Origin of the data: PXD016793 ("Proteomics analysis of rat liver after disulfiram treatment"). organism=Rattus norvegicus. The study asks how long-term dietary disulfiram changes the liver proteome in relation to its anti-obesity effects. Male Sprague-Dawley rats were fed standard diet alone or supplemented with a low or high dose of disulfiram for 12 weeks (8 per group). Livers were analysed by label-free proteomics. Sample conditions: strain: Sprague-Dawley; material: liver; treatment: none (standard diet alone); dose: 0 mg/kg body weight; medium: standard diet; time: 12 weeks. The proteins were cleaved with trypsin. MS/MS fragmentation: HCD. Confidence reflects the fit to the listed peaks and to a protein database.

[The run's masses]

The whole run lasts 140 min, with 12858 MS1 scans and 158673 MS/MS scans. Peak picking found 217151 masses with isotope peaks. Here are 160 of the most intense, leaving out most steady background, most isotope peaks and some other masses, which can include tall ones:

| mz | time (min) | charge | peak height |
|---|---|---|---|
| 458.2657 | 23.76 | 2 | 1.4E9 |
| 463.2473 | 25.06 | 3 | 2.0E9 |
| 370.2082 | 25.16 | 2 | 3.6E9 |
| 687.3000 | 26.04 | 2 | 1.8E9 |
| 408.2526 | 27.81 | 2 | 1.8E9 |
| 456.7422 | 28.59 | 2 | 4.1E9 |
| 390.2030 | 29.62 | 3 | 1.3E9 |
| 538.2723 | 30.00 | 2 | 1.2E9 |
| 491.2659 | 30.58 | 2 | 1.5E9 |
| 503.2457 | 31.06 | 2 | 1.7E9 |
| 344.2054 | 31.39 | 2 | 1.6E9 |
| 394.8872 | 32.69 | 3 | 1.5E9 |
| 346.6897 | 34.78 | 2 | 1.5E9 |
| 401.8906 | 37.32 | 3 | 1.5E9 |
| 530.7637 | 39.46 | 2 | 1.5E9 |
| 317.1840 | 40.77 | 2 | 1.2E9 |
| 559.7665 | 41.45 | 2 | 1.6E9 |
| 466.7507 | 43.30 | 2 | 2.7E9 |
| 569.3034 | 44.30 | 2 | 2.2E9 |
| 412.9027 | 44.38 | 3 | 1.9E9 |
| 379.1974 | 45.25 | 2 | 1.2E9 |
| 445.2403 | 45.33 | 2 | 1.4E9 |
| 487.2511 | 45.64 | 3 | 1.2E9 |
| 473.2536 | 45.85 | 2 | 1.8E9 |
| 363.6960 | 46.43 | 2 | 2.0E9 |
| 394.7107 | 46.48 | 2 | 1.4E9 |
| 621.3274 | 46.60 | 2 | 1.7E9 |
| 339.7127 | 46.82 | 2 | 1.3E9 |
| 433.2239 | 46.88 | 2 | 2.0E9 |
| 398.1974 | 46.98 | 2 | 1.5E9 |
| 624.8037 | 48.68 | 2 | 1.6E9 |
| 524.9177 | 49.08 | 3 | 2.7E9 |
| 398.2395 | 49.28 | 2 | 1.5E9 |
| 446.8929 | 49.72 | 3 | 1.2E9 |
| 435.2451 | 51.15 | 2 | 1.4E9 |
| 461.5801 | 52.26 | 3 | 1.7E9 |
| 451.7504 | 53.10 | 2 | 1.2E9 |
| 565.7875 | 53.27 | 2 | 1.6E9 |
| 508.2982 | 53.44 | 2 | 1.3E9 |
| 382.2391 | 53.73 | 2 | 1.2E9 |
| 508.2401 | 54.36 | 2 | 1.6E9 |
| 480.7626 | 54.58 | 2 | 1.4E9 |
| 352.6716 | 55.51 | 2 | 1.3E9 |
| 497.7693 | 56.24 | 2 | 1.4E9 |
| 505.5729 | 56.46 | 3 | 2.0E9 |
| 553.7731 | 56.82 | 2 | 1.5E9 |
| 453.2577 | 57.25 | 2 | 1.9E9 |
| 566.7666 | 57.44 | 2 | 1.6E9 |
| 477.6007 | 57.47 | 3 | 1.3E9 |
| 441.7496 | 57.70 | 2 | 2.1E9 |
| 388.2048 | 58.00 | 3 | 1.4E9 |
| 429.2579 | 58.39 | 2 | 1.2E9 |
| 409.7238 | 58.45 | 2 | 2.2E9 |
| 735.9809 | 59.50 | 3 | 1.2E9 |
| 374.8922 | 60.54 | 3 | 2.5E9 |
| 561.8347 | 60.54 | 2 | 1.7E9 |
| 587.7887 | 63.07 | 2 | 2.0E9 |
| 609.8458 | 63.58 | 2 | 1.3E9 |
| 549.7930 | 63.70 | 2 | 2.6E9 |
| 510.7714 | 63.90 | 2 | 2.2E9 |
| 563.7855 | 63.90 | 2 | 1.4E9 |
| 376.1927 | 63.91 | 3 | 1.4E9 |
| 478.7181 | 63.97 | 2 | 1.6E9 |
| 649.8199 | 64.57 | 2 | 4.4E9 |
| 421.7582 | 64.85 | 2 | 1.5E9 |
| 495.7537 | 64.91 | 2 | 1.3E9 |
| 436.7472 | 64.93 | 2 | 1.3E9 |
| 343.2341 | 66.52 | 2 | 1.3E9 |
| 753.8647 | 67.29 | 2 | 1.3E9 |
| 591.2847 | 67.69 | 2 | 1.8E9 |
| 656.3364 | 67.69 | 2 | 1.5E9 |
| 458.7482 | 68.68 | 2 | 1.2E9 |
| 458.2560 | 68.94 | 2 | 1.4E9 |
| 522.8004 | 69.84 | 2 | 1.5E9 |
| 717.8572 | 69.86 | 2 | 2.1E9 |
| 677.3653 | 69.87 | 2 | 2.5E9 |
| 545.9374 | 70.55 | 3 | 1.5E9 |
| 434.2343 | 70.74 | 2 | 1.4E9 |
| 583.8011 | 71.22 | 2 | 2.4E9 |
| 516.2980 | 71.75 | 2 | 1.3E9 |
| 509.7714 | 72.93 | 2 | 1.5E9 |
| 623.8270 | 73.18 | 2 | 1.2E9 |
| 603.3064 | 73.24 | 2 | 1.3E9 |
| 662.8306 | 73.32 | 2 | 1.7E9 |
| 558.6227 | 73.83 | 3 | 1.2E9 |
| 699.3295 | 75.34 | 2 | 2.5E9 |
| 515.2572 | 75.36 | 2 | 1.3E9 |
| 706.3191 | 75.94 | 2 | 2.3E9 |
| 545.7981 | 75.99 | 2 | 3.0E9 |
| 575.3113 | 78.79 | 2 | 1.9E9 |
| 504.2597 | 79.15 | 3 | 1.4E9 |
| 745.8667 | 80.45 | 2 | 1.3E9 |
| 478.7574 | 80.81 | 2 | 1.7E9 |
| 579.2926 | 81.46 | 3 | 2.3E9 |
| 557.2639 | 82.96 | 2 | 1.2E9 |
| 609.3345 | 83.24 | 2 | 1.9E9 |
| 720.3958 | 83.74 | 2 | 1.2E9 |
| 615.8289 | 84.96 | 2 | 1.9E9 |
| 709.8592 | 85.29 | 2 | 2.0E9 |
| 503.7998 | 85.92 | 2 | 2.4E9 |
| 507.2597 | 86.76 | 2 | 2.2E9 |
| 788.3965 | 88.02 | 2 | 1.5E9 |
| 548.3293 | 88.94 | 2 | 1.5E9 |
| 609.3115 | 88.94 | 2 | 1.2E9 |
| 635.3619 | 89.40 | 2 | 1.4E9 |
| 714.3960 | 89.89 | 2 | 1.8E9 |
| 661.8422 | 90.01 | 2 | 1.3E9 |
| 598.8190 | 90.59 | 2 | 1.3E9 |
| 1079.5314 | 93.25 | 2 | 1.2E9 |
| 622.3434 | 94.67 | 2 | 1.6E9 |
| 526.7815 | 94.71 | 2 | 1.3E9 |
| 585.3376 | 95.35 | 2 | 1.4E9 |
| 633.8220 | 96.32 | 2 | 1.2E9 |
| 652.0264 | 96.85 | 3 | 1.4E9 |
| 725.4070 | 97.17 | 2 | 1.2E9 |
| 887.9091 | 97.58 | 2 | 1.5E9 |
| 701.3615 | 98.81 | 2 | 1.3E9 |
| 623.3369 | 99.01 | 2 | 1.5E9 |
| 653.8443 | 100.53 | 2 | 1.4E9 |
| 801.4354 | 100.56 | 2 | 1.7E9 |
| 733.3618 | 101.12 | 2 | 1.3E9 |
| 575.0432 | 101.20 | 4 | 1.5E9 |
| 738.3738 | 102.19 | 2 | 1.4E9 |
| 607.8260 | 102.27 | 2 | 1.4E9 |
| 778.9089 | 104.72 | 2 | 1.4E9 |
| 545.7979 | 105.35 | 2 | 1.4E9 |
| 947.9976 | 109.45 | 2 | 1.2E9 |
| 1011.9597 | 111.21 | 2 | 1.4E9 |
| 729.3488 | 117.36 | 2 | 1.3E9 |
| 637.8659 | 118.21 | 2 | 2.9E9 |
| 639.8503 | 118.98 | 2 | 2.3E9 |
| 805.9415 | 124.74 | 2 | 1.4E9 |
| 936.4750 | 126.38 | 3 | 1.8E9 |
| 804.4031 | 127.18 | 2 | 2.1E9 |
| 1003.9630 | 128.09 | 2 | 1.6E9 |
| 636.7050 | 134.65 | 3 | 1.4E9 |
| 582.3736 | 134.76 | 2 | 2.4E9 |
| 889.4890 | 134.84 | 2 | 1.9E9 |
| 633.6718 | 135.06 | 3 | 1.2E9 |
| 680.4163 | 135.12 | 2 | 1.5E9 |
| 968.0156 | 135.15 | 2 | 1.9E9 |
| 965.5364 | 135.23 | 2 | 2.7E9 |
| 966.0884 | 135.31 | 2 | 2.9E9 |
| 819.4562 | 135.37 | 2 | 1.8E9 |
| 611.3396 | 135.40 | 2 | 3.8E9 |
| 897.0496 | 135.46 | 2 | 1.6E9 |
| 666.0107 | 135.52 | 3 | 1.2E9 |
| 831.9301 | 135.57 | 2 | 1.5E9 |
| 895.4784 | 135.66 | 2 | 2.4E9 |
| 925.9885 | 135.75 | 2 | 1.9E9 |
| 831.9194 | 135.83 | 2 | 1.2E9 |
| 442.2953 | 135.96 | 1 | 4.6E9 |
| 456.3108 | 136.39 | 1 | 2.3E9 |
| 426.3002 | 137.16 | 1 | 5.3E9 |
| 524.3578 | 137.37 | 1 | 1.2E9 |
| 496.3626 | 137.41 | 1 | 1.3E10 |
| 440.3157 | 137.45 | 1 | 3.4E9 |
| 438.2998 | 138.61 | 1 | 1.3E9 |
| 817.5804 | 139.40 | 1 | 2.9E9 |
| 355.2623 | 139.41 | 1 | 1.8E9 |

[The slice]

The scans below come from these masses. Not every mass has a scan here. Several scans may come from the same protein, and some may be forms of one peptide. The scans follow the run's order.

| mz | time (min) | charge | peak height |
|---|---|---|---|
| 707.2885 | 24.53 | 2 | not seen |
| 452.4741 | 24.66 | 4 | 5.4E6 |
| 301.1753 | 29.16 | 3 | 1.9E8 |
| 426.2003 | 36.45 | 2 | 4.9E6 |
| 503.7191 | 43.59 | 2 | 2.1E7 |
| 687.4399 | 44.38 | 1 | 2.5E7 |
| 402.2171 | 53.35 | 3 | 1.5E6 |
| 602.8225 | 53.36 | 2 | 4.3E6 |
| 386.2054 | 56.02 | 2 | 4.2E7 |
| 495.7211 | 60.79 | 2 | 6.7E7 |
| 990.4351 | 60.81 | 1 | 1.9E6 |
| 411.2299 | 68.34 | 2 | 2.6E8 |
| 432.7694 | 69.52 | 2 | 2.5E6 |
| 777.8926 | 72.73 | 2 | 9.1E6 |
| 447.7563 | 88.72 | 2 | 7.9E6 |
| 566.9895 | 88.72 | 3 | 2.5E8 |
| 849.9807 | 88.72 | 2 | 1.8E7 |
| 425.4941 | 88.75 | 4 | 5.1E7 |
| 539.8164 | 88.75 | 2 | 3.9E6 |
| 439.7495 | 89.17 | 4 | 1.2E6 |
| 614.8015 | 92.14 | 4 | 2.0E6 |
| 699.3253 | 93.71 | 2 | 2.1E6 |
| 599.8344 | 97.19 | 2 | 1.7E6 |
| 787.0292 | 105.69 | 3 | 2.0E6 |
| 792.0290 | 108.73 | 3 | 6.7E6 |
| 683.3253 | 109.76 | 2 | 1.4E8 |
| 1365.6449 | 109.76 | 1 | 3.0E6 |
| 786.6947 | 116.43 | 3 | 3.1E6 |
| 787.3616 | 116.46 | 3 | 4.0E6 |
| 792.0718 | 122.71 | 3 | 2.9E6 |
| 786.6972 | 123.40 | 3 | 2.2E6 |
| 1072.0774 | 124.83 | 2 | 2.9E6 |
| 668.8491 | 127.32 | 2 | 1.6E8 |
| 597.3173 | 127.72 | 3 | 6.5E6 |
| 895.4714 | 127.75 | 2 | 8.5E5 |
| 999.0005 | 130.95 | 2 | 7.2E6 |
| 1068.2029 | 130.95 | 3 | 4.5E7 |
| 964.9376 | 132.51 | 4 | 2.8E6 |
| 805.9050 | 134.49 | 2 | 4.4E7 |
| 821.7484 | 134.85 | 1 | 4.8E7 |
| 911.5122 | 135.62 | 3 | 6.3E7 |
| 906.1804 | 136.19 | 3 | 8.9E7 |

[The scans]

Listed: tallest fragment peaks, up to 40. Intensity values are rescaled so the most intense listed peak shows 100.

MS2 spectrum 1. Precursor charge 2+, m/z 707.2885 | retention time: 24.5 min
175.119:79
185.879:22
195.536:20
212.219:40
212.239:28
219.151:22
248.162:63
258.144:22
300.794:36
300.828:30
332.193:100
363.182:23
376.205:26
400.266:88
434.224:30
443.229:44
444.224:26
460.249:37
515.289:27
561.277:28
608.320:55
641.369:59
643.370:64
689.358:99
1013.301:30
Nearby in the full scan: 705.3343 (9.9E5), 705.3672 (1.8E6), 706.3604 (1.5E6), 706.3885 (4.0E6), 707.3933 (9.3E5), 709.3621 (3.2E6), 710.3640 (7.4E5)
Identified fragments: no assignments
Candidates, best first: unknown

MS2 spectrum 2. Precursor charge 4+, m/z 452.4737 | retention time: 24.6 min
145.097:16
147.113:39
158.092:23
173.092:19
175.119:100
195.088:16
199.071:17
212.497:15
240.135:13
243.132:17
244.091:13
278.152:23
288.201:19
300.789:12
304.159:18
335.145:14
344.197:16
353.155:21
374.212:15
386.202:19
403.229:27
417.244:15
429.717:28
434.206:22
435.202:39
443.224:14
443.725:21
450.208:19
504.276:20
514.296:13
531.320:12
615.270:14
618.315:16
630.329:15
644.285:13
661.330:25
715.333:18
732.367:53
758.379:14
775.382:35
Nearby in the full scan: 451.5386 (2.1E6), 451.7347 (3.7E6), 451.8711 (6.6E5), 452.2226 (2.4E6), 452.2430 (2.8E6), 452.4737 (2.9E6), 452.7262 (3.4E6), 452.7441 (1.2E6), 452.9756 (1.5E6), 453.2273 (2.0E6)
Identified fragments: 175.119 [y1], 374.212 [y4], 630.329 [y6], 758.379 [y7], 195.088 [b2], 353.155 [b4], 450.208 [b5], 158.092 [y1-NH3], 335.145 [b4-H2O]
Candidates, best first:
* GHSAPPGGPGPHQQQAGAR, probability 90%
From: Similar to RIKEN cDNA 2010107G23 (Predicted), isoform CRA_a (Fam241b, F7EPJ6)

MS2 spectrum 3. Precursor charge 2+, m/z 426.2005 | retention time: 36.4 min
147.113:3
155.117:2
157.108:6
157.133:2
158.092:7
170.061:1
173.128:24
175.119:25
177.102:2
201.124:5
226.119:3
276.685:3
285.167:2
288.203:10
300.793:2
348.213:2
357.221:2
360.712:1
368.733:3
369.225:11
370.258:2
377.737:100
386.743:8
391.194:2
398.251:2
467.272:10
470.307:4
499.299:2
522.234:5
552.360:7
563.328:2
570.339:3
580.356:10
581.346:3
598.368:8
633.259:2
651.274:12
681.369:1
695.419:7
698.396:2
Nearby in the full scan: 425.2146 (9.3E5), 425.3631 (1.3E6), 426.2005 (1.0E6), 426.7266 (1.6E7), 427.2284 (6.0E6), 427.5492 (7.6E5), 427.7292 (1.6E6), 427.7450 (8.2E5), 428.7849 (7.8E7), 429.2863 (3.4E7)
Identified fragments: 175.119 [y1], 391.194 [y3], 522.234 [y4], 651.274 [y5], 201.124 [b2], 157.108 [y1-H2O], 158.092 [y1-NH3], 173.128 [a2]
Candidates, best first:
* SLEMSER, probability 65%
From: cAMP-dependent protein kinase type II-alpha regulatory subunit (Prkar2a, P12368), if the peptide is right

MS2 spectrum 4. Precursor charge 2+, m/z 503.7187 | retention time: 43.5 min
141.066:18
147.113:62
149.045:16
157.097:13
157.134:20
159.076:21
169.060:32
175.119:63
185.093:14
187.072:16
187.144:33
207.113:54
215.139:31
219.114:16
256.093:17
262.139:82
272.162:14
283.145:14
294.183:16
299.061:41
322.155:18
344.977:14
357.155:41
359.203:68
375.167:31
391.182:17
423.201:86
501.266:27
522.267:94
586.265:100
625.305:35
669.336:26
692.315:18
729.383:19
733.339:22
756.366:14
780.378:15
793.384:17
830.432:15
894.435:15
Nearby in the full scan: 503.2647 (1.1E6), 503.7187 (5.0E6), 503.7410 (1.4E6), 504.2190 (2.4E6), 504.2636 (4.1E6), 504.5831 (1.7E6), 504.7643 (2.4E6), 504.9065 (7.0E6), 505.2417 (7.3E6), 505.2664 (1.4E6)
Identified fragments: 175.119 [y1], 322.155 [y2], 423.201 [y3], 586.265 [y4], 733.339 [y5], 187.072 [b2], 359.203 [y3-CH4SO], 522.267 [y4-CH4SO], 669.336 [y5-CH4SO], 756.366 [y6-CH4SO], 169.060 [b2-H2O], 256.093 [b3-H2O], 159.076 [a2]
Candidates, best first:
* EGSFYTM[Oxidation]R, probability 99%
From: UDP-glucuronosyltransferase 1A1 (Ugt1a1, Q64550)

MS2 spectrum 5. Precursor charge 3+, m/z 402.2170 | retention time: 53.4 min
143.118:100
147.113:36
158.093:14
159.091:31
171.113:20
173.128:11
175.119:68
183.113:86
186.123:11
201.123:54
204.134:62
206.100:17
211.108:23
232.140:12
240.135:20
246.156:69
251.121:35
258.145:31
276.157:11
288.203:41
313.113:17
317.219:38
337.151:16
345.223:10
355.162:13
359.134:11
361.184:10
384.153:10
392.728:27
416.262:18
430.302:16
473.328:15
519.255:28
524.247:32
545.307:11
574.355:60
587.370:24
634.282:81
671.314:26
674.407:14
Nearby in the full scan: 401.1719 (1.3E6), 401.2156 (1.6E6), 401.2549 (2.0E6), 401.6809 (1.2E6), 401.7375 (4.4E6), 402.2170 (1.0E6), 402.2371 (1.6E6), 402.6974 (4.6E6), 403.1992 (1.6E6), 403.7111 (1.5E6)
Identified fragments: 175.119 [y1], 232.140 [y2], 345.223 [y3], 416.262 [y4], 545.307 [y5], 158.093 [y1-NH3], 183.113 [b2-NH3]
Candidates, best first:
* KAM[Oxidation]EIAEALGR, probability 99%
From: UDP-glucuronosyltransferase 1A1 (Ugt1a1, Q64550) (or a close relative)

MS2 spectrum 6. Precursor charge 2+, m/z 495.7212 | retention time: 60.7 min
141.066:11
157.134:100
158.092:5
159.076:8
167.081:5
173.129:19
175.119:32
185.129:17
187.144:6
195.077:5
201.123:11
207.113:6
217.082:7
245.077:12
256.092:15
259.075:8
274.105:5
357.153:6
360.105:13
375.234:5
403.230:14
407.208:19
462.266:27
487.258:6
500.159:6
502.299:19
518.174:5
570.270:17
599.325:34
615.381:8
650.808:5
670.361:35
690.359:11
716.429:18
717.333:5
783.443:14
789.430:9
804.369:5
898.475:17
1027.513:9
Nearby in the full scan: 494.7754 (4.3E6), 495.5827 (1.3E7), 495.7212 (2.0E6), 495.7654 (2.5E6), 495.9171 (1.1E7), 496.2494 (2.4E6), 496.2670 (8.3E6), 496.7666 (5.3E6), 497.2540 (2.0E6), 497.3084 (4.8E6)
Against scan 4, the neutral mass is about 16.00 Da lighter. The peaks in common include scan 4's y1. Moved by the same mass: scan 4's y3 to 407.208, y4 to 570.270, y5 to 717.333.
Identified fragments: 175.119 [y1], 407.208 [y3], 570.270 [y4], 717.333 [y5], 804.369 [y6], 274.105 [b3], 158.092 [y1-NH3], 256.092 [b3-H2O], 159.076 [a2]
Candidates, best first:
* EGSFYTMR, probability 99%
From: UDP-glucuronosyltransferase 1A1 (Ugt1a1, Q64550)
Likely interfering peptide: AIGTDEDLAHSSIR [z=3] - 185.129 [b2], 375.234 [y3], 462.266 [y4], 599.325 [y5], 670.361 [y6], 783.443 [y7], 898.475 [y8], 1027.513 [y9]

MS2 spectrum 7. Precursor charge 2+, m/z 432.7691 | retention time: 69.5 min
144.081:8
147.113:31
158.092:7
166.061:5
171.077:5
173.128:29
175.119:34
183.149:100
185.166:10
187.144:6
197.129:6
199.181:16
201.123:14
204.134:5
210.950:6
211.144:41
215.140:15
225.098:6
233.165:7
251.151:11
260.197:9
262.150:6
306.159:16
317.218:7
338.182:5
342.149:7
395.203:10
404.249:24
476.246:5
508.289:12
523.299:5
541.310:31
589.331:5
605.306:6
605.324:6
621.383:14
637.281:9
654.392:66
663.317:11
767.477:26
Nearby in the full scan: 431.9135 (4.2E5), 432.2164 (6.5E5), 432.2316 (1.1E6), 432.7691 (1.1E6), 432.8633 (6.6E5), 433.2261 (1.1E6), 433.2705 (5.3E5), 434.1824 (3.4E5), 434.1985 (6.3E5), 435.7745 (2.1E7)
Identified fragments: 147.113 [y1], 260.197 [y2], 317.218 [y3], 404.249 [y4], 541.310 [y5], 654.392 [y6], 767.477 [y7], 211.144 [b2], 523.299 [y5-H2O], 262.150 [y5-H2O(2+)], 183.149 [a2], 225.098 [int HS], 251.151 [int IH], 338.182 [int IHS], 395.203 [int IHSG]
Candidates, best first:
* PIIHSGIK, probability 99%
From: Uricase (Uox, P09118)

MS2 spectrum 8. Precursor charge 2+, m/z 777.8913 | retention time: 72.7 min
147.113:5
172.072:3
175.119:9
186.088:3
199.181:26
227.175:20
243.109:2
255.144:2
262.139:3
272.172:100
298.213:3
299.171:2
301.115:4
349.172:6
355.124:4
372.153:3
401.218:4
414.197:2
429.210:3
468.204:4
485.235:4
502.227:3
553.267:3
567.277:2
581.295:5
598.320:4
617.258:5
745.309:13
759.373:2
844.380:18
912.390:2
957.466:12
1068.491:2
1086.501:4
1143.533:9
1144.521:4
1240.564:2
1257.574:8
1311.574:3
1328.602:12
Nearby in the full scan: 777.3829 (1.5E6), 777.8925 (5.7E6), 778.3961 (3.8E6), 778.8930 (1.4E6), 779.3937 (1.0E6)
Identified fragments: 175.119 [y1], 272.172 [y2], 502.227 [y4], 617.258 [y5], 745.309 [y6], 844.380 [y7], 957.466 [y8], 1086.501 [y9], 1143.533 [y10], 1257.574 [y11], 1328.602 [y12], 227.175 [b2], 298.213 [b3], 598.320 [b6], 255.144 [y2-NH3], 1068.491 [y9-H2O], 1311.574 [y12-NH3], 581.295 [b6-NH3], 199.181 [a2], 172.072 [int NG], 186.088 [int AN], 243.109 [int ANG], 299.171 [int LAN], 301.115 [int NGE], 372.153 [int ANGE], 414.197 [int NGEI]
Candidates, best first:
* ILANGEIVQDDDPR, probability 99%
From: Similar to RIKEN cDNA 2010107G23 (Predicted), isoform CRA_a (Fam241b, F7EPJ6)

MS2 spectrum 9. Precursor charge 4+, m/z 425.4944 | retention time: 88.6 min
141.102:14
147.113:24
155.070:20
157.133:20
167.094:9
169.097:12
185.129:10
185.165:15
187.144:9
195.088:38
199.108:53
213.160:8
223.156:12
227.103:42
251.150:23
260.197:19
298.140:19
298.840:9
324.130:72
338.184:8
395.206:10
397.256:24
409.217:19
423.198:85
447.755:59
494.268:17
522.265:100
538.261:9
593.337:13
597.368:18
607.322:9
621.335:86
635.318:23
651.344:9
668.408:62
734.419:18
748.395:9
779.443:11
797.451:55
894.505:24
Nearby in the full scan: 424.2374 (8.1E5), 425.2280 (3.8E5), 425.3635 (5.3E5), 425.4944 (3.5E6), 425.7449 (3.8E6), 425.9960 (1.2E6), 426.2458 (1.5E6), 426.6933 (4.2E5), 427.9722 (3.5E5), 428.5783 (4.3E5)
Identified fragments: 147.113 [y1], 260.197 [y2], 397.256 [y3], 597.368 [y5], 668.408 [y6], 797.451 [y7], 894.505 [y8], 447.755 [y8(2+)], 298.840 [y8(3+)], 195.088 [b2], 324.130 [b3], 423.198 [b4], 522.265 [b5], 621.335 [b6], 734.419 [b7], 779.443 [y7-H2O], 167.094 [a2], 395.206 [a4], 494.268 [a5], 593.337 [a6], 141.102 [int AP-CO], 157.133 [int IA-CO], 169.097 [int AP], 185.129 [int IA], 185.165 [int VI-CO], 199.108 [int PE-CO], 213.160 [int VI], 223.156 [int IH-CO], 227.103 [int PE], 251.150 [int IH], 298.140 [int APE], 338.184 [int SIH], 409.217 [int ASIH], 635.318 [int PEASIH]
Candidates, best first:
* GHEVVVIAPEASIHIK, probability 99%
From: UDP-glucuronosyltransferase 1A1 (Ugt1a1, Q64550)

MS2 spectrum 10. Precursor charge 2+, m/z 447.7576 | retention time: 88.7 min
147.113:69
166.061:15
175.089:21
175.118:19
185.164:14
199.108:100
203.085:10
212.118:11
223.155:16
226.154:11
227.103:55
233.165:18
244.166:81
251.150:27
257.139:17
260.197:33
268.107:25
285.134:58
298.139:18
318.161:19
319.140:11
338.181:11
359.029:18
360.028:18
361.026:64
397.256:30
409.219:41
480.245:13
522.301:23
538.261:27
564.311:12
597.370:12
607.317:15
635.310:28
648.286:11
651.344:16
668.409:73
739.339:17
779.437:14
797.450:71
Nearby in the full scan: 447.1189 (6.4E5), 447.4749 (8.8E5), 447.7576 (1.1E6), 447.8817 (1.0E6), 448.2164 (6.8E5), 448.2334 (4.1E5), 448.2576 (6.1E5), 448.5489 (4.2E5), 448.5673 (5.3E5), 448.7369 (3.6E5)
Against scan 9, the neutral mass is about 804.45 Da lighter. The two peak together, so the shorter may have broken off the longer in the ion source. The peaks in common include scan 9's y1, y2, y3, y5, y6 and y7.
Identified fragments: 147.113 [y1], 260.197 [y2], 397.256 [y3], 597.370 [y5], 668.409 [y6], 797.450 [y7], 227.103 [b2], 298.139 [b3], 635.310 [b6], 318.161 [b6(2+)], 779.437 [y7-H2O], 480.245 [b5-H2O], 199.108 [a2], 607.317 [a6], 223.155 [int IH-CO], 251.150 [int IH], 338.181 [int SIH], 409.219 [int ASIH]
Candidates, best first:
* PEASIHIK, probability 99%
From: UDP-glucuronosyltransferase 1A1 (Ugt1a1, Q64550)

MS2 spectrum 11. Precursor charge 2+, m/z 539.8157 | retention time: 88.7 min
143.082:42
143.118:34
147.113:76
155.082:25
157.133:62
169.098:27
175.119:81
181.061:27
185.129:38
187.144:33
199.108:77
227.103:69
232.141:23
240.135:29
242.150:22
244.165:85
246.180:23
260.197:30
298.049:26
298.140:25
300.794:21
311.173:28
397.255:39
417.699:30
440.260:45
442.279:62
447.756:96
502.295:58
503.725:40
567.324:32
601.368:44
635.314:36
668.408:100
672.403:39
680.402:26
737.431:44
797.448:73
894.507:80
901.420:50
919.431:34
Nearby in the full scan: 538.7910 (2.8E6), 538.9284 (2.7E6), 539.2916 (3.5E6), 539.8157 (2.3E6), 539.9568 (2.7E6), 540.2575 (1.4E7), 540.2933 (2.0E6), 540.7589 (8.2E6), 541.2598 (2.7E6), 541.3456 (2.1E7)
Against scan 10, this peptide measures about 184.12 Da heavier. The two peak together, so the shorter may have broken off the longer in the ion source. Shared peaks include that scan's y1, y2, y3, y6 and y7.
Identified fragments: 147.113 [y1], 260.197 [y2], 397.255 [y3], 668.408 [y6], 797.448 [y7], 894.507 [y8], 447.756 [y8(2+)], 185.129 [b2], 157.133 [a2], 298.140 [int APE], 635.314 [int PEASIH]
Candidates, best first:
* IAPEASIHIK, probability 99%
From: UDP-glucuronosyltransferase 1A1 (Ugt1a1, Q64550)

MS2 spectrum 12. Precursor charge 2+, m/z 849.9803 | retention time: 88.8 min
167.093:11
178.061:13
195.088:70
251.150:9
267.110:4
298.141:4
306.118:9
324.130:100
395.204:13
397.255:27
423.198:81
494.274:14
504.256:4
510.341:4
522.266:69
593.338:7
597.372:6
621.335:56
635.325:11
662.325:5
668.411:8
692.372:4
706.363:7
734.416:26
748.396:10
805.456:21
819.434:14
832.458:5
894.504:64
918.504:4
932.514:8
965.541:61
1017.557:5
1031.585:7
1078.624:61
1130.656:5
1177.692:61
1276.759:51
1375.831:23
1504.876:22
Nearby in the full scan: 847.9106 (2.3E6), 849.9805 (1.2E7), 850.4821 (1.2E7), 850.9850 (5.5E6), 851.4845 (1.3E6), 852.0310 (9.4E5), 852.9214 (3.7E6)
Same neutral mass as scan 9, at another charge and at about the same time. Shared peaks include scan 9's b4, b5, b6, b7, y3, y5, y6 and y8.
Identified fragments: 397.255 [y3], 510.341 [y4], 597.372 [y5], 668.411 [y6], 894.504 [y8], 965.541 [y9], 1078.624 [y10], 1177.692 [y11], 1276.759 [y12], 1375.831 [y13], 1504.876 [y14], 195.088 [b2], 324.130 [b3], 423.198 [b4], 522.266 [b5], 621.335 [b6], 734.416 [b7], 805.456 [b8], 306.118 [b3-H2O], 504.256 [b5-H2O], 167.093 [a2], 395.204 [a4], 494.274 [a5], 593.338 [a6], 251.150 [int IH], 267.110 [int HE], 298.141 [int APE]
Candidates, best first:
* GHEVVVIAPEASIHIK, probability 99%
From: UDP-glucuronosyltransferase 1A1 (Ugt1a1, Q64550)

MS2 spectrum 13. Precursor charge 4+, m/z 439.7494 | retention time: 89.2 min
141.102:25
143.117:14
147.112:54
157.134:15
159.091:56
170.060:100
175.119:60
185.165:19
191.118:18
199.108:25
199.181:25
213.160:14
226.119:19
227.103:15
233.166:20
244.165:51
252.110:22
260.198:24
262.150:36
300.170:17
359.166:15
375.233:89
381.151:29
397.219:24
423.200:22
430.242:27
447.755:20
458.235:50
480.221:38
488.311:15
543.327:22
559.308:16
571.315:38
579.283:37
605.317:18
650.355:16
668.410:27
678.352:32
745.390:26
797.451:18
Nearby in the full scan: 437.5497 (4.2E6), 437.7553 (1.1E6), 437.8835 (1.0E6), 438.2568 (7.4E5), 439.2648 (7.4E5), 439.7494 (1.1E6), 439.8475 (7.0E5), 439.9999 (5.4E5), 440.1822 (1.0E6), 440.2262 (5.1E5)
Identified fragments: 147.112 [y1], 260.198 [y2], 668.410 [y6], 797.451 [y7], 447.755 [y8(2+)], 252.110 [b2], 381.151 [b3], 480.221 [b4], 579.283 [b5], 678.352 [b6]
Candidates, best first:
* [Carbamidomethyl]-GHEVVVIAPEASIHIK, probability 45%
* GH[Carbamidomethyl]EVVVIAPEASIHIK, probability 25%
From: UDP-glucuronosyltransferase 1A1 (Ugt1a1, Q64550), if the peptide is right

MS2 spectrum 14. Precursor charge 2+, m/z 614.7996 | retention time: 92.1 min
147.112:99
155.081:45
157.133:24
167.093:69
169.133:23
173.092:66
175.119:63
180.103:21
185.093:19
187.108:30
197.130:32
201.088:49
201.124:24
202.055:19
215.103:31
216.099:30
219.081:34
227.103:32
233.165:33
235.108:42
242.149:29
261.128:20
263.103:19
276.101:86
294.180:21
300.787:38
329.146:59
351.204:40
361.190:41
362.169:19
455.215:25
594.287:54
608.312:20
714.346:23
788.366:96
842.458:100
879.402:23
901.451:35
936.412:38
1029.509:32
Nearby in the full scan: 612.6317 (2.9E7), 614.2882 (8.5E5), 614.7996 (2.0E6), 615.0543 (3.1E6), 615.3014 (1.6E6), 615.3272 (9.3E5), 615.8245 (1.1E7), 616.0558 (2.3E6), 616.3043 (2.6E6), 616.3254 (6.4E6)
Identified fragments: no assignments
Candidates, best first: not identified

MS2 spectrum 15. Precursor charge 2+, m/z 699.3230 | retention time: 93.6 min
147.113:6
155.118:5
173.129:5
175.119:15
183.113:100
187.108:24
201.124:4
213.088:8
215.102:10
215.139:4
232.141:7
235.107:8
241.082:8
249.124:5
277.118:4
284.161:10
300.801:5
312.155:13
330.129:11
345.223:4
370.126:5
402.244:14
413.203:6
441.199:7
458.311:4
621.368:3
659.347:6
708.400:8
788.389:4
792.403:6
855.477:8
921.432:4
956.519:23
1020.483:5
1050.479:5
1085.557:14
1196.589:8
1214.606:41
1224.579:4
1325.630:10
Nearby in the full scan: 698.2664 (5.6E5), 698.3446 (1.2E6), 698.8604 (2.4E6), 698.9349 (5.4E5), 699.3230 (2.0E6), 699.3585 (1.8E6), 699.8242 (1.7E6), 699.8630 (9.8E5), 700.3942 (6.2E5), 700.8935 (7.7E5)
Identified fragments: 175.119 [y1], 345.223 [y3], 402.244 [y4], 792.403 [y7], 921.432 [y8], 215.102 [b2], 330.129 [b3], 187.108 [a2]
Candidates, best first:
* DVDFEATW[Dioxidation]GAVR, probability 85%
From: Uricase (Uox, P09118)

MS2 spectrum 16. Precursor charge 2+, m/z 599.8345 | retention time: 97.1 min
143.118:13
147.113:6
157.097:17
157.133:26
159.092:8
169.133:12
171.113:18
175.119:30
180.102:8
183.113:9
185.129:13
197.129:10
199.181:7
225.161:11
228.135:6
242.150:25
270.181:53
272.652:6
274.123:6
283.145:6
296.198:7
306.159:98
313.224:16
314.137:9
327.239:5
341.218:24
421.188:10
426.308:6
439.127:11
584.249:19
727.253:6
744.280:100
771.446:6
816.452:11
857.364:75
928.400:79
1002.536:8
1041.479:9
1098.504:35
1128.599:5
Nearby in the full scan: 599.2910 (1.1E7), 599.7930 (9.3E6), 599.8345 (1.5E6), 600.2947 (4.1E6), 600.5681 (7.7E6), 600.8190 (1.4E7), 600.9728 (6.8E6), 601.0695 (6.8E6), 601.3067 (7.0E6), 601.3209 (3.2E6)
Identified fragments: 175.119 [y1], 816.452 [y8], 1002.536 [y9], 197.129 [b2], 169.133 [a2], 159.092 [W immonium]
Candidates, best first:
* VPWTEAAGVIR, probability 90%
From: Crystallin zeta like 1 (Cryzl1, Q5XI39)
Likely interfering peptide: VGLAIC[Carbamidomethyl]YDMR [z=2] - 157.097 [b2], 270.181 [b3], 306.159 [y2], 341.218 [b4], 421.188 [y3], 584.249 [y4], 744.280 [y5], 857.364 [y6], 928.400 [y7], 1041.479 [y8], 1098.504 [y9]

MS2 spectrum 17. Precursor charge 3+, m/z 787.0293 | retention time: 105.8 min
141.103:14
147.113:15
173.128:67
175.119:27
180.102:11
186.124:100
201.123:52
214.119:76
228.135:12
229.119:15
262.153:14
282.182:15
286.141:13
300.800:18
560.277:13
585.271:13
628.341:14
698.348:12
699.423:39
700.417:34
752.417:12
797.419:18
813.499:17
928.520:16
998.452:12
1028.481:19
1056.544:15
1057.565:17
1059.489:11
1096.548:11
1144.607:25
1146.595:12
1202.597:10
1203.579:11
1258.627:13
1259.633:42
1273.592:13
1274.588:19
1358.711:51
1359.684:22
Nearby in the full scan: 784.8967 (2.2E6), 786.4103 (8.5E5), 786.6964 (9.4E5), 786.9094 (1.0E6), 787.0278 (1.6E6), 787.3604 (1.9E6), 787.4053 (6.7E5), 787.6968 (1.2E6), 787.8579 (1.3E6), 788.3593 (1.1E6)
Identified fragments: 175.119 [y1], 262.153 [y2], 1056.544 [y10], 1203.579 [y11], 201.123 [b2], 560.277 [y5-NH3], 173.128 [a2]
Candidates, best first:
* TVYGGGC[Carbamidomethyl]SEMLM[Oxidation]AHAVTMLASR with an M+1 precursor, probability 50%
* TVYGGGC[Carbamidomethyl]SEM[Oxidation]LMAHAVTMLASR with an M+1 precursor, probability 5%
From: T-complex protein 1 subunit beta (Cct2, Q5XIM9), if the peptide is right

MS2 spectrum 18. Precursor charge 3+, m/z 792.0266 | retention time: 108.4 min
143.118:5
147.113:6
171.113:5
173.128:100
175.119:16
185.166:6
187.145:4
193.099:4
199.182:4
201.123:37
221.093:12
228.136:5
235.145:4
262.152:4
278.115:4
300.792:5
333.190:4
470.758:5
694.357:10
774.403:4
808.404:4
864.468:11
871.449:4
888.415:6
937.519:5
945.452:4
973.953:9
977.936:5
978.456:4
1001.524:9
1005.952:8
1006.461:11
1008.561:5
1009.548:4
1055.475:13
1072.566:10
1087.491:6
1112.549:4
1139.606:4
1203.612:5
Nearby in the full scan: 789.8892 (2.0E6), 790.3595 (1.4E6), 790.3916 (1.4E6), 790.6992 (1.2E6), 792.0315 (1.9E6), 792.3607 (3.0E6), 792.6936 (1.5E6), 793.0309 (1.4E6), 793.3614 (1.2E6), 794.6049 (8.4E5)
Identified fragments: 175.119 [y1], 262.152 [y2], 333.190 [y3], 694.357 [y6], 864.468 [y8], 1001.524 [y9], 1072.566 [y10], 1203.612 [y11], 1005.952 [y19(2+)], 1087.491 [y20(2+)], 201.123 [b2], 1008.561 [y10-CH4SO], 1139.606 [y11-CH4SO], 973.953 [y19-CH4SO(2+)], 173.128 [a2], 143.118 [int AV-CO], 171.113 [int AV], 193.099 [int YG-CO], 221.093 [int YG], 278.115 [int YGG], 1006.461 [y19(2+) iso1]
Candidates, best first:
* TVYGGGC[Carbamidomethyl]SEM[Oxidation]LMAHAVTM[Oxidation]LASR, probability 80%
* TVYGGGC[Carbamidomethyl]SEMLM[Oxidation]AHAVTM[Oxidation]LASR, probability 10%
From: T-complex protein 1 subunit beta (Cct2, Q5XIM9)

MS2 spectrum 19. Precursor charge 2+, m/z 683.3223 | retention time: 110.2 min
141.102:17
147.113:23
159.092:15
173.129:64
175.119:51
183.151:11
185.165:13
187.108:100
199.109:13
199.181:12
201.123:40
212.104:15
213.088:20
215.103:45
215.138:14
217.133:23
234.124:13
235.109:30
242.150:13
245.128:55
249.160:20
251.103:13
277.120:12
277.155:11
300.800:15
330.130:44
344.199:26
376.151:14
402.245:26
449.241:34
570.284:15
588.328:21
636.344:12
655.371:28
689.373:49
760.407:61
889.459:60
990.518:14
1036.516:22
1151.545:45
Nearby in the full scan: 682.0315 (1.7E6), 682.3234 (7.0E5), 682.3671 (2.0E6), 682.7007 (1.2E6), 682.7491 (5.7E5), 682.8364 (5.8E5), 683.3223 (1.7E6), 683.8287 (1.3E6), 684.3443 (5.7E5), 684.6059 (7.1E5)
Against scan 15, this peptide measures about 32.00 Da lighter. The peaks in common include that scan's b2, b3, y1 and y4. Moved by the same mass: that scan's y7 to 760.407.
Identified fragments: 175.119 [y1], 402.245 [y4], 588.328 [y5], 689.373 [y6], 760.407 [y7], 889.459 [y8], 1036.516 [y9], 1151.545 [y10], 215.103 [b2], 330.130 [b3], 187.108 [a2], 277.120 [int FE], 159.092 [W immonium]
Candidates, best first:
* DVDFEATWGAVR, probability 90%
From: Uricase (Uox, P09118)

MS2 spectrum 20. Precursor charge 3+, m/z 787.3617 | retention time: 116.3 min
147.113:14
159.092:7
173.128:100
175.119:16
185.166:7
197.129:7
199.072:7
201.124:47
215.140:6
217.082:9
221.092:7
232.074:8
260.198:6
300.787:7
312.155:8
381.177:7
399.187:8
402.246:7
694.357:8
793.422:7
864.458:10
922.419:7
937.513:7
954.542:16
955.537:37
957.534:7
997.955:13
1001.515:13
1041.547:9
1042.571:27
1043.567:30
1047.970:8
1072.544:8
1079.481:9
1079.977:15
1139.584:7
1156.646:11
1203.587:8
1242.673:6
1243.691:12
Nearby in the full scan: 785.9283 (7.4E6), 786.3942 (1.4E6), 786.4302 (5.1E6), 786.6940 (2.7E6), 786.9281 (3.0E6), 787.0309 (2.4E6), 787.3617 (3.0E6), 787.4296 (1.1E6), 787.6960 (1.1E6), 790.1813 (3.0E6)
Identified fragments: 175.119 [y1], 694.357 [y6], 793.422 [y7], 864.458 [y8], 1001.515 [y9], 1072.544 [y10], 1203.587 [y11], 997.955 [y19(2+)], 1079.481 [y20(2+)], 201.124 [b2], 173.128 [a2], 199.072 [int SE-H2O], 217.082 [int SE], 221.092 [int YG], 1079.977 [y20(2+) iso1]
Candidates, best first:
* TVYGGGC[Carbamidomethyl]SEMLMAHAVTM[Oxidation]LASR with an M+2 precursor, probability 90%
From: T-complex protein 1 subunit beta (Cct2, Q5XIM9)

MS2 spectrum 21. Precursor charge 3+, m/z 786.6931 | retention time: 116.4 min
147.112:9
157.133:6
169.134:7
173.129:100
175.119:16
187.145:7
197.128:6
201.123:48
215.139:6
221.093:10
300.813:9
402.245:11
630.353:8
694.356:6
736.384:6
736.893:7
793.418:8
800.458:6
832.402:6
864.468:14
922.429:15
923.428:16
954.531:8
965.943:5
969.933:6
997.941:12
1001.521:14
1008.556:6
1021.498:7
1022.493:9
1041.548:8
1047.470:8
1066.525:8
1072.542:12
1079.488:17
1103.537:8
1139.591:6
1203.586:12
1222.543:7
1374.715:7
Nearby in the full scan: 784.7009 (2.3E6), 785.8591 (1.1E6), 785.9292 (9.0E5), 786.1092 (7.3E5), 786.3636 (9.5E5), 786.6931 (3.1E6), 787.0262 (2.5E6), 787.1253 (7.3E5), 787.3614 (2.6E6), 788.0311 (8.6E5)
Identified fragments: 175.119 [y1], 694.356 [y6], 793.418 [y7], 864.468 [y8], 1001.521 [y9], 1072.542 [y10], 1203.586 [y11], 832.402 [y15(2+)], 997.941 [y19(2+)], 1079.488 [y20(2+)], 201.123 [b2], 630.353 [y6-CH4SO], 800.458 [y8-CH4SO], 1008.556 [y10-CH4SO], 173.129 [a2], 221.093 [int YG]
Candidates, best first:
* TVYGGGC[Carbamidomethyl]SEMLMAHAVTM[Oxidation]LASR, probability 90%
From: T-complex protein 1 subunit beta (Cct2, Q5XIM9)

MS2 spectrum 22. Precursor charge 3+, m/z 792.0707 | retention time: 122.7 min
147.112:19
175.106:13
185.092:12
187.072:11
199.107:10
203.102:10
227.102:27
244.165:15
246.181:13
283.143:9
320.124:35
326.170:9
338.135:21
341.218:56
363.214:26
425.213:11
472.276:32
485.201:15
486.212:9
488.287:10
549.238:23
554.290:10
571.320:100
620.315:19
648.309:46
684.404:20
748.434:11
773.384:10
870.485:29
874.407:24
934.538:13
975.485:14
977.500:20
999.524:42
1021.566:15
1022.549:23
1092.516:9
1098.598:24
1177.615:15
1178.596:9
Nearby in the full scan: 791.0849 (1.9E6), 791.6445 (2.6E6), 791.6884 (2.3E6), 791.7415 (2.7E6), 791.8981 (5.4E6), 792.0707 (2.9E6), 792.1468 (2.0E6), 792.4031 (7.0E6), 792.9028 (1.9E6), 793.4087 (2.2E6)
Identified fragments: 147.112 [y1], 246.181 [y2], 472.276 [y4], 1177.615 [y10], 203.102 [b2], 185.092 [b2-H2O], 1178.596 [b11-H2O], 175.106 [a2]
Candidates, best first:
* TTQSGFEGFIKDQFTTLPEVK with an M+1 precursor, probability 90%
From: Uricase (Uox, P09118)

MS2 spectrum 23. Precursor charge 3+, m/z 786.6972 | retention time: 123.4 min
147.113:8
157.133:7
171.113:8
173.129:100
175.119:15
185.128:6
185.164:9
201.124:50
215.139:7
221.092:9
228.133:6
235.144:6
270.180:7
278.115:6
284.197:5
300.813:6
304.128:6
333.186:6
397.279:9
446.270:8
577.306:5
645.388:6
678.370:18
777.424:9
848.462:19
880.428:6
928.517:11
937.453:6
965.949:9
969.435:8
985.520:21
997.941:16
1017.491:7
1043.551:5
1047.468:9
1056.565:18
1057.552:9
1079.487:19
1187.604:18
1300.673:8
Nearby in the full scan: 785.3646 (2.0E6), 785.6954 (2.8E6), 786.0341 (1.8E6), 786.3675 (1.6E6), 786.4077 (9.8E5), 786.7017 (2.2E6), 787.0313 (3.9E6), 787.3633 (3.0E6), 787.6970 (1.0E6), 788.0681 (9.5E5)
The same precursor as scan 21, but 7 min later. A modification may sit on another residue here, which would move the fragments between the two sites. The peaks in common include scan 21's b2, y1, y19(2+) and y20(2+).
Identified fragments: 175.119 [y1], 333.186 [y3], 446.270 [y4], 577.306 [y5], 678.370 [y6], 777.424 [y7], 848.462 [y8], 985.520 [y9], 1056.565 [y10], 1187.604 [y11], 1300.673 [y12], 969.435 [y18(2+)], 997.941 [y19(2+)], 1079.487 [y20(2+)], 201.124 [b2], 965.949 [y19-CH4SO(2+)], 173.129 [a2], 157.133 [int LA-CO], 171.113 [int AV], 185.128 [int LA], 221.092 [int YG], 278.115 [int YGG]
Candidates, best first:
* TVYGGGC[Carbamidomethyl]SEM[Oxidation]LMAHAVTMLASR, probability 98%
From: T-complex protein 1 subunit beta (Cct2, Q5XIM9)

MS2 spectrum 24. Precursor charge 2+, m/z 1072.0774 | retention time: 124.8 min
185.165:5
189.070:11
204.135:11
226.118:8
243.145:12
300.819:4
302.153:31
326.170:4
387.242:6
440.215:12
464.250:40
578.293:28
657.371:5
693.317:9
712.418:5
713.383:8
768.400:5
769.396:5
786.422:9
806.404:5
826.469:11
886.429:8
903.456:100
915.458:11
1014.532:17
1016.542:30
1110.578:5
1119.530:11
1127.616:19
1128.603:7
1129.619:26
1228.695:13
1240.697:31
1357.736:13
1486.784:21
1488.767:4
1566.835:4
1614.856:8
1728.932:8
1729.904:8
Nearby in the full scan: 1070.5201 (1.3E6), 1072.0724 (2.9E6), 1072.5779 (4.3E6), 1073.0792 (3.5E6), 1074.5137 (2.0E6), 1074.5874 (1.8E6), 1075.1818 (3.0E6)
Identified fragments: 204.135 [y2], 464.250 [y4], 578.293 [y5], 693.317 [y6], 806.404 [y7], 903.456 [y8], 1016.542 [y9], 1129.619 [y10], 1228.695 [y11], 1357.736 [y12], 1486.784 [y13], 1614.856 [y14], 1728.932 [y15], 189.070 [b2], 302.153 [b3], 657.371 [b6], 786.422 [b7], 915.458 [b8], 1014.532 [b9], 1127.616 [b10], 1240.697 [b11], 886.429 [y8-NH3], 768.400 [b7-H2O], 769.396 [b7-NH3], 1110.578 [b10-NH3], 243.145 [int NK], 326.170 [int PLD], 440.215 [int PLDN]
Candidates, best first:
* MGLINKEEVLLPLDNPYGK, probability 99%
From: Uricase (Uox, P09118)

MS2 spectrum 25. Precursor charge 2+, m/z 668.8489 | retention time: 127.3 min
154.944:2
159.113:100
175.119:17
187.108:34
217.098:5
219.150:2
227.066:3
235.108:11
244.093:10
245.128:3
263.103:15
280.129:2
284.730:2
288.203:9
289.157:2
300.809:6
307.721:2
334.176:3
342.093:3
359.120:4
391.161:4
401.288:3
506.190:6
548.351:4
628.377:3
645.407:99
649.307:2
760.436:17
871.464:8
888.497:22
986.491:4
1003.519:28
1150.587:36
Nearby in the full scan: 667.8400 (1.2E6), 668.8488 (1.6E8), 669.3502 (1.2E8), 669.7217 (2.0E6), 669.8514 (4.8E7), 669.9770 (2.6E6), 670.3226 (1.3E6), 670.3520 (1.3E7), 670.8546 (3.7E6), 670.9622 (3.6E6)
Identified fragments: 175.119 [y1], 288.203 [y2], 401.288 [y3], 548.351 [y4], 645.407 [y5], 760.436 [y6], 888.497 [y7], 1003.519 [y8], 1150.587 [y9], 187.108 [b2], 334.176 [b3], 628.377 [y5-NH3], 871.464 [y7-NH3], 986.491 [y8-NH3], 159.113 [a2], 235.108 [int FD-CO], 244.093 [int DQ], 245.128 [int PF], 263.103 [int FD], 359.120 [int DQD], 391.161 [int FDQ], 506.190 [int FDQD]
Candidates, best first:
* SVFDQDPFLLR, probability 99%
From: UDP-glucuronosyltransferase 1A1 (Ugt1a1, Q64550)

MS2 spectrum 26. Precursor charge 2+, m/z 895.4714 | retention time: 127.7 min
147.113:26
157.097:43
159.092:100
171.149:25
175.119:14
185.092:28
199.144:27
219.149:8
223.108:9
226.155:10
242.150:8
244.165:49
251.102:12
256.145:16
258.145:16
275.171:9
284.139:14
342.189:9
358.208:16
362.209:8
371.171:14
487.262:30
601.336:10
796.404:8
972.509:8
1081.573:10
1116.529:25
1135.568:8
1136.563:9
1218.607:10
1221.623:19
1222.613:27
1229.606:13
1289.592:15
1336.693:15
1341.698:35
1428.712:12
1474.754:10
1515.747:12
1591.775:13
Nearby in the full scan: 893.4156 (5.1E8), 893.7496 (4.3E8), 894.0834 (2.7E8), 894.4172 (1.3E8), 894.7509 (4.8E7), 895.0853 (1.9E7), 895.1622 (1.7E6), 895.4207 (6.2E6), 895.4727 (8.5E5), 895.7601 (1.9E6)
Identified fragments: 147.113 [y1], 275.171 [y2], 1081.573 [y10], 1341.698 [y12], 1428.712 [y13], 1591.775 [y14], 796.404 [y14(2+)], 199.144 [b2], 362.209 [b3], 1289.592 [b12], 1515.747 [b14], 258.145 [y2-NH3], 171.149 [a2]
Candidates, best first:
* VVYSPYGSLATEILQK with a sodium ion in place of a proton (+21.982 Da) (unlocalised), probability 40%
From: UDP-glucuronosyltransferase 1A1 (Ugt1a1, Q64550), if the peptide is right

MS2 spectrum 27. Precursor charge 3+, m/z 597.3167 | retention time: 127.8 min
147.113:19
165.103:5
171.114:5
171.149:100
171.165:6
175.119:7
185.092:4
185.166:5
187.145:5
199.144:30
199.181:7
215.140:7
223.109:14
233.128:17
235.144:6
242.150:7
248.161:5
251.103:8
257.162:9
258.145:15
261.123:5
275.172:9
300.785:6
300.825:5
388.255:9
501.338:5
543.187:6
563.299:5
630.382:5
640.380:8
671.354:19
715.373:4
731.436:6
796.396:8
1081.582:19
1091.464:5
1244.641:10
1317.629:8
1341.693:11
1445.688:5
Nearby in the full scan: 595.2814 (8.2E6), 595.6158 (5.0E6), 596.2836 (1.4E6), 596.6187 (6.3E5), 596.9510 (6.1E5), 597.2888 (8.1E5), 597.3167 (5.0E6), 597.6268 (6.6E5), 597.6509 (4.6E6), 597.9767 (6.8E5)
Identified fragments: no assignments
Candidates, best first: unassigned

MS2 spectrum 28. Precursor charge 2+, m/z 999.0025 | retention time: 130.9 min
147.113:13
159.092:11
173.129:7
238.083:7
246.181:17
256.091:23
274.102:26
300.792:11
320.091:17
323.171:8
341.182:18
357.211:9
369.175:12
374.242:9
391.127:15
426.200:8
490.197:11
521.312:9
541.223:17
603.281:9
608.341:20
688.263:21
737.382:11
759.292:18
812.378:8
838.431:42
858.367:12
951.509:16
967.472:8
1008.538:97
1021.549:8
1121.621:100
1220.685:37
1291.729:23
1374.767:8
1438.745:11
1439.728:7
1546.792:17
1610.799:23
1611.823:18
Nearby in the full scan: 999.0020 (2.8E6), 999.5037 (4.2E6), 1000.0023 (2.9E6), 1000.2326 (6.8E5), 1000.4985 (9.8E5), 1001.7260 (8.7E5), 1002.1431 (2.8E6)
Identified fragments: 147.113 [y1], 246.181 [y2], 374.242 [y3], 521.312 [y4], 608.341 [y5], 737.382 [y6], 838.431 [y7], 951.509 [y8], 1008.538 [y9], 1121.621 [y10], 1220.685 [y11], 1291.729 [y12], 1438.745 [y13], 1610.799 [y15], 274.102 [b3], 357.211 [y3-NH3], 1374.767 [y13-CH4SO], 256.091 [b3-H2O], 369.175 [b4-H2O], 426.200 [b5-H2O], 541.223 [b6-H2O], 688.263 [b7-H2O], 759.292 [b8-H2O], 812.378 [b9-CH4SO], 858.367 [b9-H2O], 320.091 [int GDM[Oxidation]], 391.127 [int GDM[Oxidation]A]
Candidates, best first:
* EGSIGDM[Oxidation]AVLGITESFQVK, probability 99%
From: T-complex protein 1 subunit beta (Cct2, Q5XIM9)

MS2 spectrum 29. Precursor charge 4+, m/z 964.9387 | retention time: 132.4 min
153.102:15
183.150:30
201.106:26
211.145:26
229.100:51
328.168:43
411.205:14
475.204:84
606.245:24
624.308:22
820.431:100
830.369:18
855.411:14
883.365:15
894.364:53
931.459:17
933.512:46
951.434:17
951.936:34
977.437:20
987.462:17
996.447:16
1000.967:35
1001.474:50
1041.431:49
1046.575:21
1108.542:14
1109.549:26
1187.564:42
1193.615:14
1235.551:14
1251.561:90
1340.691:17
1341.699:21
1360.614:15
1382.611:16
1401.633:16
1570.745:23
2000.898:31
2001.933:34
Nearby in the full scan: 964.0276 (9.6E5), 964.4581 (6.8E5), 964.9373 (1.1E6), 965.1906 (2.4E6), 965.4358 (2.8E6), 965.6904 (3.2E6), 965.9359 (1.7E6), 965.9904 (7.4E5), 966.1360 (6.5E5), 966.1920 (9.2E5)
Identified fragments: 894.364 [y8], 1041.431 [y9], 1251.561 [y11], 1382.611 [y12], 1108.542 [b11], 1570.745 [b15], 951.434 [b18(2+)], 2000.898 [b19], 1000.967 [b19(2+)], 830.369 [y8-CH4SO], 977.437 [y9-CH4SO], 1187.564 [y11-CH4SO], 475.204 [int PM[Oxidation]VM], 606.245 [int PM[Oxidation]VMM], 951.936 [b18(2+) iso1], 1001.474 [b19(2+) iso1]
Candidates, best first:
* AFITHSGSHGIYEGIC[Carbamidomethyl]NGVPM[Oxidation]VMMPLFGDQM[Oxidation]DNAK, probability 30%
* AFITHSGSHGIYEGIC[Carbamidomethyl]NGVPMVM[Oxidation]MPLFGDQM[Oxidation]DNAK, probability 25%
From: UDP-glucuronosyltransferase 1A1 (Ugt1a1, Q64550) (or a close relative), if the peptide is right
Likely interfering peptide: LAM[Oxidation]QEFM[Oxidation]ILPVGASSFR [z=2] - 624.308 [y6], 820.431 [y8], 883.365 [b7], 933.512 [y9], 996.447 [b8]

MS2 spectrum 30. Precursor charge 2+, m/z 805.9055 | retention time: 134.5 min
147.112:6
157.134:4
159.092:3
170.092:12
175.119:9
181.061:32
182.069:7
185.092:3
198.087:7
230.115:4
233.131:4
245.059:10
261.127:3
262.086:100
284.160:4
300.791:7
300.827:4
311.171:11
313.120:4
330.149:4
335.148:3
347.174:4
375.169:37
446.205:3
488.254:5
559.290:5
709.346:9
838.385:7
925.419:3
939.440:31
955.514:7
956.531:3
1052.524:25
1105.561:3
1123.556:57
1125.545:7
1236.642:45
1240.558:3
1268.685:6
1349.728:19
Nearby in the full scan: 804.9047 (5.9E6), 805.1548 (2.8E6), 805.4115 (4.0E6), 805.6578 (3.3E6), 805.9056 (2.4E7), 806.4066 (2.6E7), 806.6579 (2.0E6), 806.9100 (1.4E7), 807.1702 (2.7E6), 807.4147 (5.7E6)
Identified fragments: 175.119 [y1], 335.148 [y2], 709.346 [y5], 838.385 [y6], 939.440 [y7], 1052.524 [y8], 1123.556 [y9], 1236.642 [y10], 1349.728 [y11], 262.086 [b2], 375.169 [b3], 488.254 [b4], 559.290 [b5], 198.087 [b2-CH4SO], 245.059 [b2-NH3], 311.171 [b3-CH4SO], 347.174 [a3], 233.131 [int M[Oxidation]I-CO], 261.127 [int M[Oxidation]I]
Candidates, best first:
* NM[Oxidation]IIALTENFLC[Carbamidomethyl]R, probability 99%
From: UDP-glucuronosyltransferase 1A1 (Ugt1a1, Q64550)

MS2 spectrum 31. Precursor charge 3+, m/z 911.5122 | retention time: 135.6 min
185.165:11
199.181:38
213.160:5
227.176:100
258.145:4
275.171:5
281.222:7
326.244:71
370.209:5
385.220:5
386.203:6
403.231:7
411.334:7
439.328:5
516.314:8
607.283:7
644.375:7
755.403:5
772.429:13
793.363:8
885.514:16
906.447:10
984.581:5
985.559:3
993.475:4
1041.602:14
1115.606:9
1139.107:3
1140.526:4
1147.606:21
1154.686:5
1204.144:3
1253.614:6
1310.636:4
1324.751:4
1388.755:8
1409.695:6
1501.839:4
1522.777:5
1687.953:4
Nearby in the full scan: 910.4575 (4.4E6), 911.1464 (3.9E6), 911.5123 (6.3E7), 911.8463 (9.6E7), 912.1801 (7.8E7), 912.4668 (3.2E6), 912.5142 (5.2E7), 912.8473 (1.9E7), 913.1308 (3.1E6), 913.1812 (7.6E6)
Identified fragments: 275.171 [y2], 403.231 [y3], 516.314 [y4], 644.375 [y5], 772.429 [y6], 885.514 [y7], 984.581 [y8], 1041.602 [y9], 1154.686 [y10], 1388.755 [y12], 1501.839 [y13], 1147.606 [y20(2+)], 1204.144 [y21(2+)], 227.176 [b2], 326.244 [b3], 439.328 [b4], 258.145 [y2-NH3], 385.220 [y3-H2O], 386.203 [y3-NH3], 755.403 [y6-NH3], 1324.751 [y12-CH4SO], 1115.606 [y20-CH4SO(2+)], 199.181 [a2], 411.334 [a4], 185.165 [int LV-CO], 213.160 [int LV], 370.209 [int IQQ], 607.283 [int PIDGSH]
Candidates, best first:
* LLVIPIDGSHWLSM[Oxidation]LGVIQQLQQK, probability 99%
From: UDP-glucuronosyltransferase 1A1 (Ugt1a1, Q64550)

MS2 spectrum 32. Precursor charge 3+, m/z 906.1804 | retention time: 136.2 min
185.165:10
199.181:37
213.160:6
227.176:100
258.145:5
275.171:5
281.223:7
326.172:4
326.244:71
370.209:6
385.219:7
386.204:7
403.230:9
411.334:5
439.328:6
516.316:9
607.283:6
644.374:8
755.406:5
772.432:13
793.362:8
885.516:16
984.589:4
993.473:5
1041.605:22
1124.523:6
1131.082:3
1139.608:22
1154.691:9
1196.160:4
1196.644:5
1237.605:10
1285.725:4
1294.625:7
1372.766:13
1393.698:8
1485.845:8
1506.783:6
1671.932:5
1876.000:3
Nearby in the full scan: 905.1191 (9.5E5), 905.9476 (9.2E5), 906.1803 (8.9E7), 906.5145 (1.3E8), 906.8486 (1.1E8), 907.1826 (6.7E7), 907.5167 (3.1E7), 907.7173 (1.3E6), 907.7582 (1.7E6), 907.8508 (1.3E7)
Compared with scan 31, this peptide measures about 16.00 Da lighter. Shared peaks include scan 31's y3, y4, y5, y6, y7, y8, y9 and y10. Shifted by that mass, divided by the ion's charge: scan 31's y12 to 1372.766, y13 to 1485.845, y20(2+) to 1139.608, y21(2+) to 1196.160.
Identified fragments: 275.171 [y2], 403.230 [y3], 516.316 [y4], 644.374 [y5], 772.432 [y6], 885.516 [y7], 984.589 [y8], 1041.605 [y9], 1154.691 [y10], 1285.725 [y11], 1372.766 [y12], 1485.845 [y13], 1671.932 [y14], 1139.608 [y20(2+)], 1196.160 [y21(2+)], 227.176 [b2], 326.244 [b3], 439.328 [b4], 258.145 [y2-NH3], 385.219 [y3-H2O], 386.204 [y3-NH3], 755.406 [y6-NH3], 1131.082 [y20-NH3(2+)], 199.181 [a2], 411.334 [a4], 185.165 [int LV-CO], 213.160 [int LV], 326.172 [int PID], 370.209 [int IQQ], 607.283 [int PIDGSH]
Candidates, best first:
* LLVIPIDGSHWLSMLGVIQQLQQK, probability 99%
From: UDP-glucuronosyltransferase 1A1 (Ugt1a1, Q64550)

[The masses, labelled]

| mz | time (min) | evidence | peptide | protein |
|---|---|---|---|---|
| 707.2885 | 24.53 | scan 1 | not assigned | - |
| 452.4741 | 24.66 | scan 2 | GHSAPPGGPGPHQQQAGAR | Fam241b |
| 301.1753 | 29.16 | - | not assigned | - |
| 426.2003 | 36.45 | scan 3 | SLEMSER (uncertain) | Prkar2a, if the peptide is right |
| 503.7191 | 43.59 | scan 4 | EGSFYTM[Oxidation]R | Ugt1a1 |
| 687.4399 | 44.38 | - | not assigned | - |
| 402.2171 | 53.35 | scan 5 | KAM[Oxidation]EIAEALGR | Ugt1a1 (or a close relative) |
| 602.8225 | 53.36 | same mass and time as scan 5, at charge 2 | KAM[Oxidation]EIAEALGR | Ugt1a1 (or a close relative) |
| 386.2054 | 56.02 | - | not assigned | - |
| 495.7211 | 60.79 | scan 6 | EGSFYTMR | Ugt1a1 |
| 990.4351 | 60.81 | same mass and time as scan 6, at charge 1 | EGSFYTMR | Ugt1a1 |
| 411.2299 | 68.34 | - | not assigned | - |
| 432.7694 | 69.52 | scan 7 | PIIHSGIK | Uox |
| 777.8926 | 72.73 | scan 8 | ILANGEIVQDDDPR | Fam241b |
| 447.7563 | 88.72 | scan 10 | PEASIHIK | Ugt1a1 |
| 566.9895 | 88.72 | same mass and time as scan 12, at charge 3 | GHEVVVIAPEASIHIK | Ugt1a1 |
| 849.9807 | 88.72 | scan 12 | GHEVVVIAPEASIHIK | Ugt1a1 |
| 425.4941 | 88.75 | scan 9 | GHEVVVIAPEASIHIK | Ugt1a1 |
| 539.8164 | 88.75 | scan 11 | IAPEASIHIK | Ugt1a1 |
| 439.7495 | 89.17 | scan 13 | [Carbamidomethyl]-GHEVVVIAPEASIHIK (only a guess) | Ugt1a1, if the peptide is right |
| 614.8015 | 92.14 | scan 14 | not assigned | - |
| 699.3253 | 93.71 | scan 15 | DVDFEATW[Dioxidation]GAVR | Uox |
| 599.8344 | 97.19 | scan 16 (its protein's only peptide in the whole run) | VPWTEAAGVIR | Cryzl1 (rests on one peptide) |
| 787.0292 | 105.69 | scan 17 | TVYGGGC[Carbamidomethyl]SEMLM[Oxidation]AHAVTMLASR with an M+1 precursor (uncertain) | Cct2, if the peptide is right |
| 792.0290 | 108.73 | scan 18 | TVYGGGC[Carbamidomethyl]SEM[Oxidation]LMAHAVTM[Oxidation]LASR (site uncertain) | Cct2 |
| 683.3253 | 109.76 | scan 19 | DVDFEATWGAVR | Uox |
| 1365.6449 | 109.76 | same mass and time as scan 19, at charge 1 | DVDFEATWGAVR | Uox |
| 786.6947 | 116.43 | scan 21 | TVYGGGC[Carbamidomethyl]SEMLMAHAVTM[Oxidation]LASR | Cct2 |
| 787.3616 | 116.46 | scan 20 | TVYGGGC[Carbamidomethyl]SEMLMAHAVTM[Oxidation]LASR with an M+2 precursor | Cct2 |
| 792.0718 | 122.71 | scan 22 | TTQSGFEGFIKDQFTTLPEVK with an M+1 precursor | Uox |
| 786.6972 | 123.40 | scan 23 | TVYGGGC[Carbamidomethyl]SEM[Oxidation]LMAHAVTMLASR | Cct2 |
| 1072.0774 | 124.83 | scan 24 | MGLINKEEVLLPLDNPYGK | Uox |
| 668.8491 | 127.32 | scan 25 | SVFDQDPFLLR | Ugt1a1 |
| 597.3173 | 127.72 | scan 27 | not assigned | - |
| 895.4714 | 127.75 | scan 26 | VVYSPYGSLATEILQK + a sodium ion in place of a proton (+21.982 Da) (site open) (only a guess) | Ugt1a1, if the peptide is right |
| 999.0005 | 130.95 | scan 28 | EGSIGDM[Oxidation]AVLGITESFQVK | Cct2 |
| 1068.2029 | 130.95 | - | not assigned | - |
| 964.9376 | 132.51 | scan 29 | AFITHSGSHGIYEGIC[Carbamidomethyl]NGVPM[Oxidation]VMMPLFGDQM[Oxidation]DNAK (only a guess) | Ugt1a1 (or a close relative), if the peptide is right |
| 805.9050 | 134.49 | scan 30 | NM[Oxidation]IIALTENFLC[Carbamidomethyl]R | Ugt1a1 |
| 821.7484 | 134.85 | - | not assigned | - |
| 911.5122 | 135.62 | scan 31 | LLVIPIDGSHWLSM[Oxidation]LGVIQQLQQK | Ugt1a1 |
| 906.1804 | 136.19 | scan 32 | LLVIPIDGSHWLSMLGVIQQLQQK | Ugt1a1 |

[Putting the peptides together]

- Scans 2 and 8: 2 peptides of Similar to RIKEN cDNA 2010107G23 (Predicted), isoform CRA_a (Fam241b, F7EPJ6). These scans cover residues 4-17 and 37-55 of its 120 residues.
- Scans 4, 5, 6, 9, 10, 11, 12, 25, 30, 31 and 32: 8 peptides of UDP-glucuronosyltransferase 1A1 (Ugt1a1, Q64550). These scans cover residues 32-79, 100-110, 214-226 and 320-330 of its 535 residues. 1 of the peptides could also come from a close relative. Scans 13, 26 and 29 may belong here too.
- Scans 7, 15, 19, 22 and 24: 4 peptides of Uricase (Uox, P09118). These scans cover residues 151-158, 165-185, 203-214 and 272-290 of its 303 residues.
- Scans 18, 20, 21, 23 and 28: 2 peptides of T-complex protein 1 subunit beta (Cct2, Q5XIM9). These scans cover residues 406-427 and 482-500 of its 535 residues. Scan 17 may belong here too.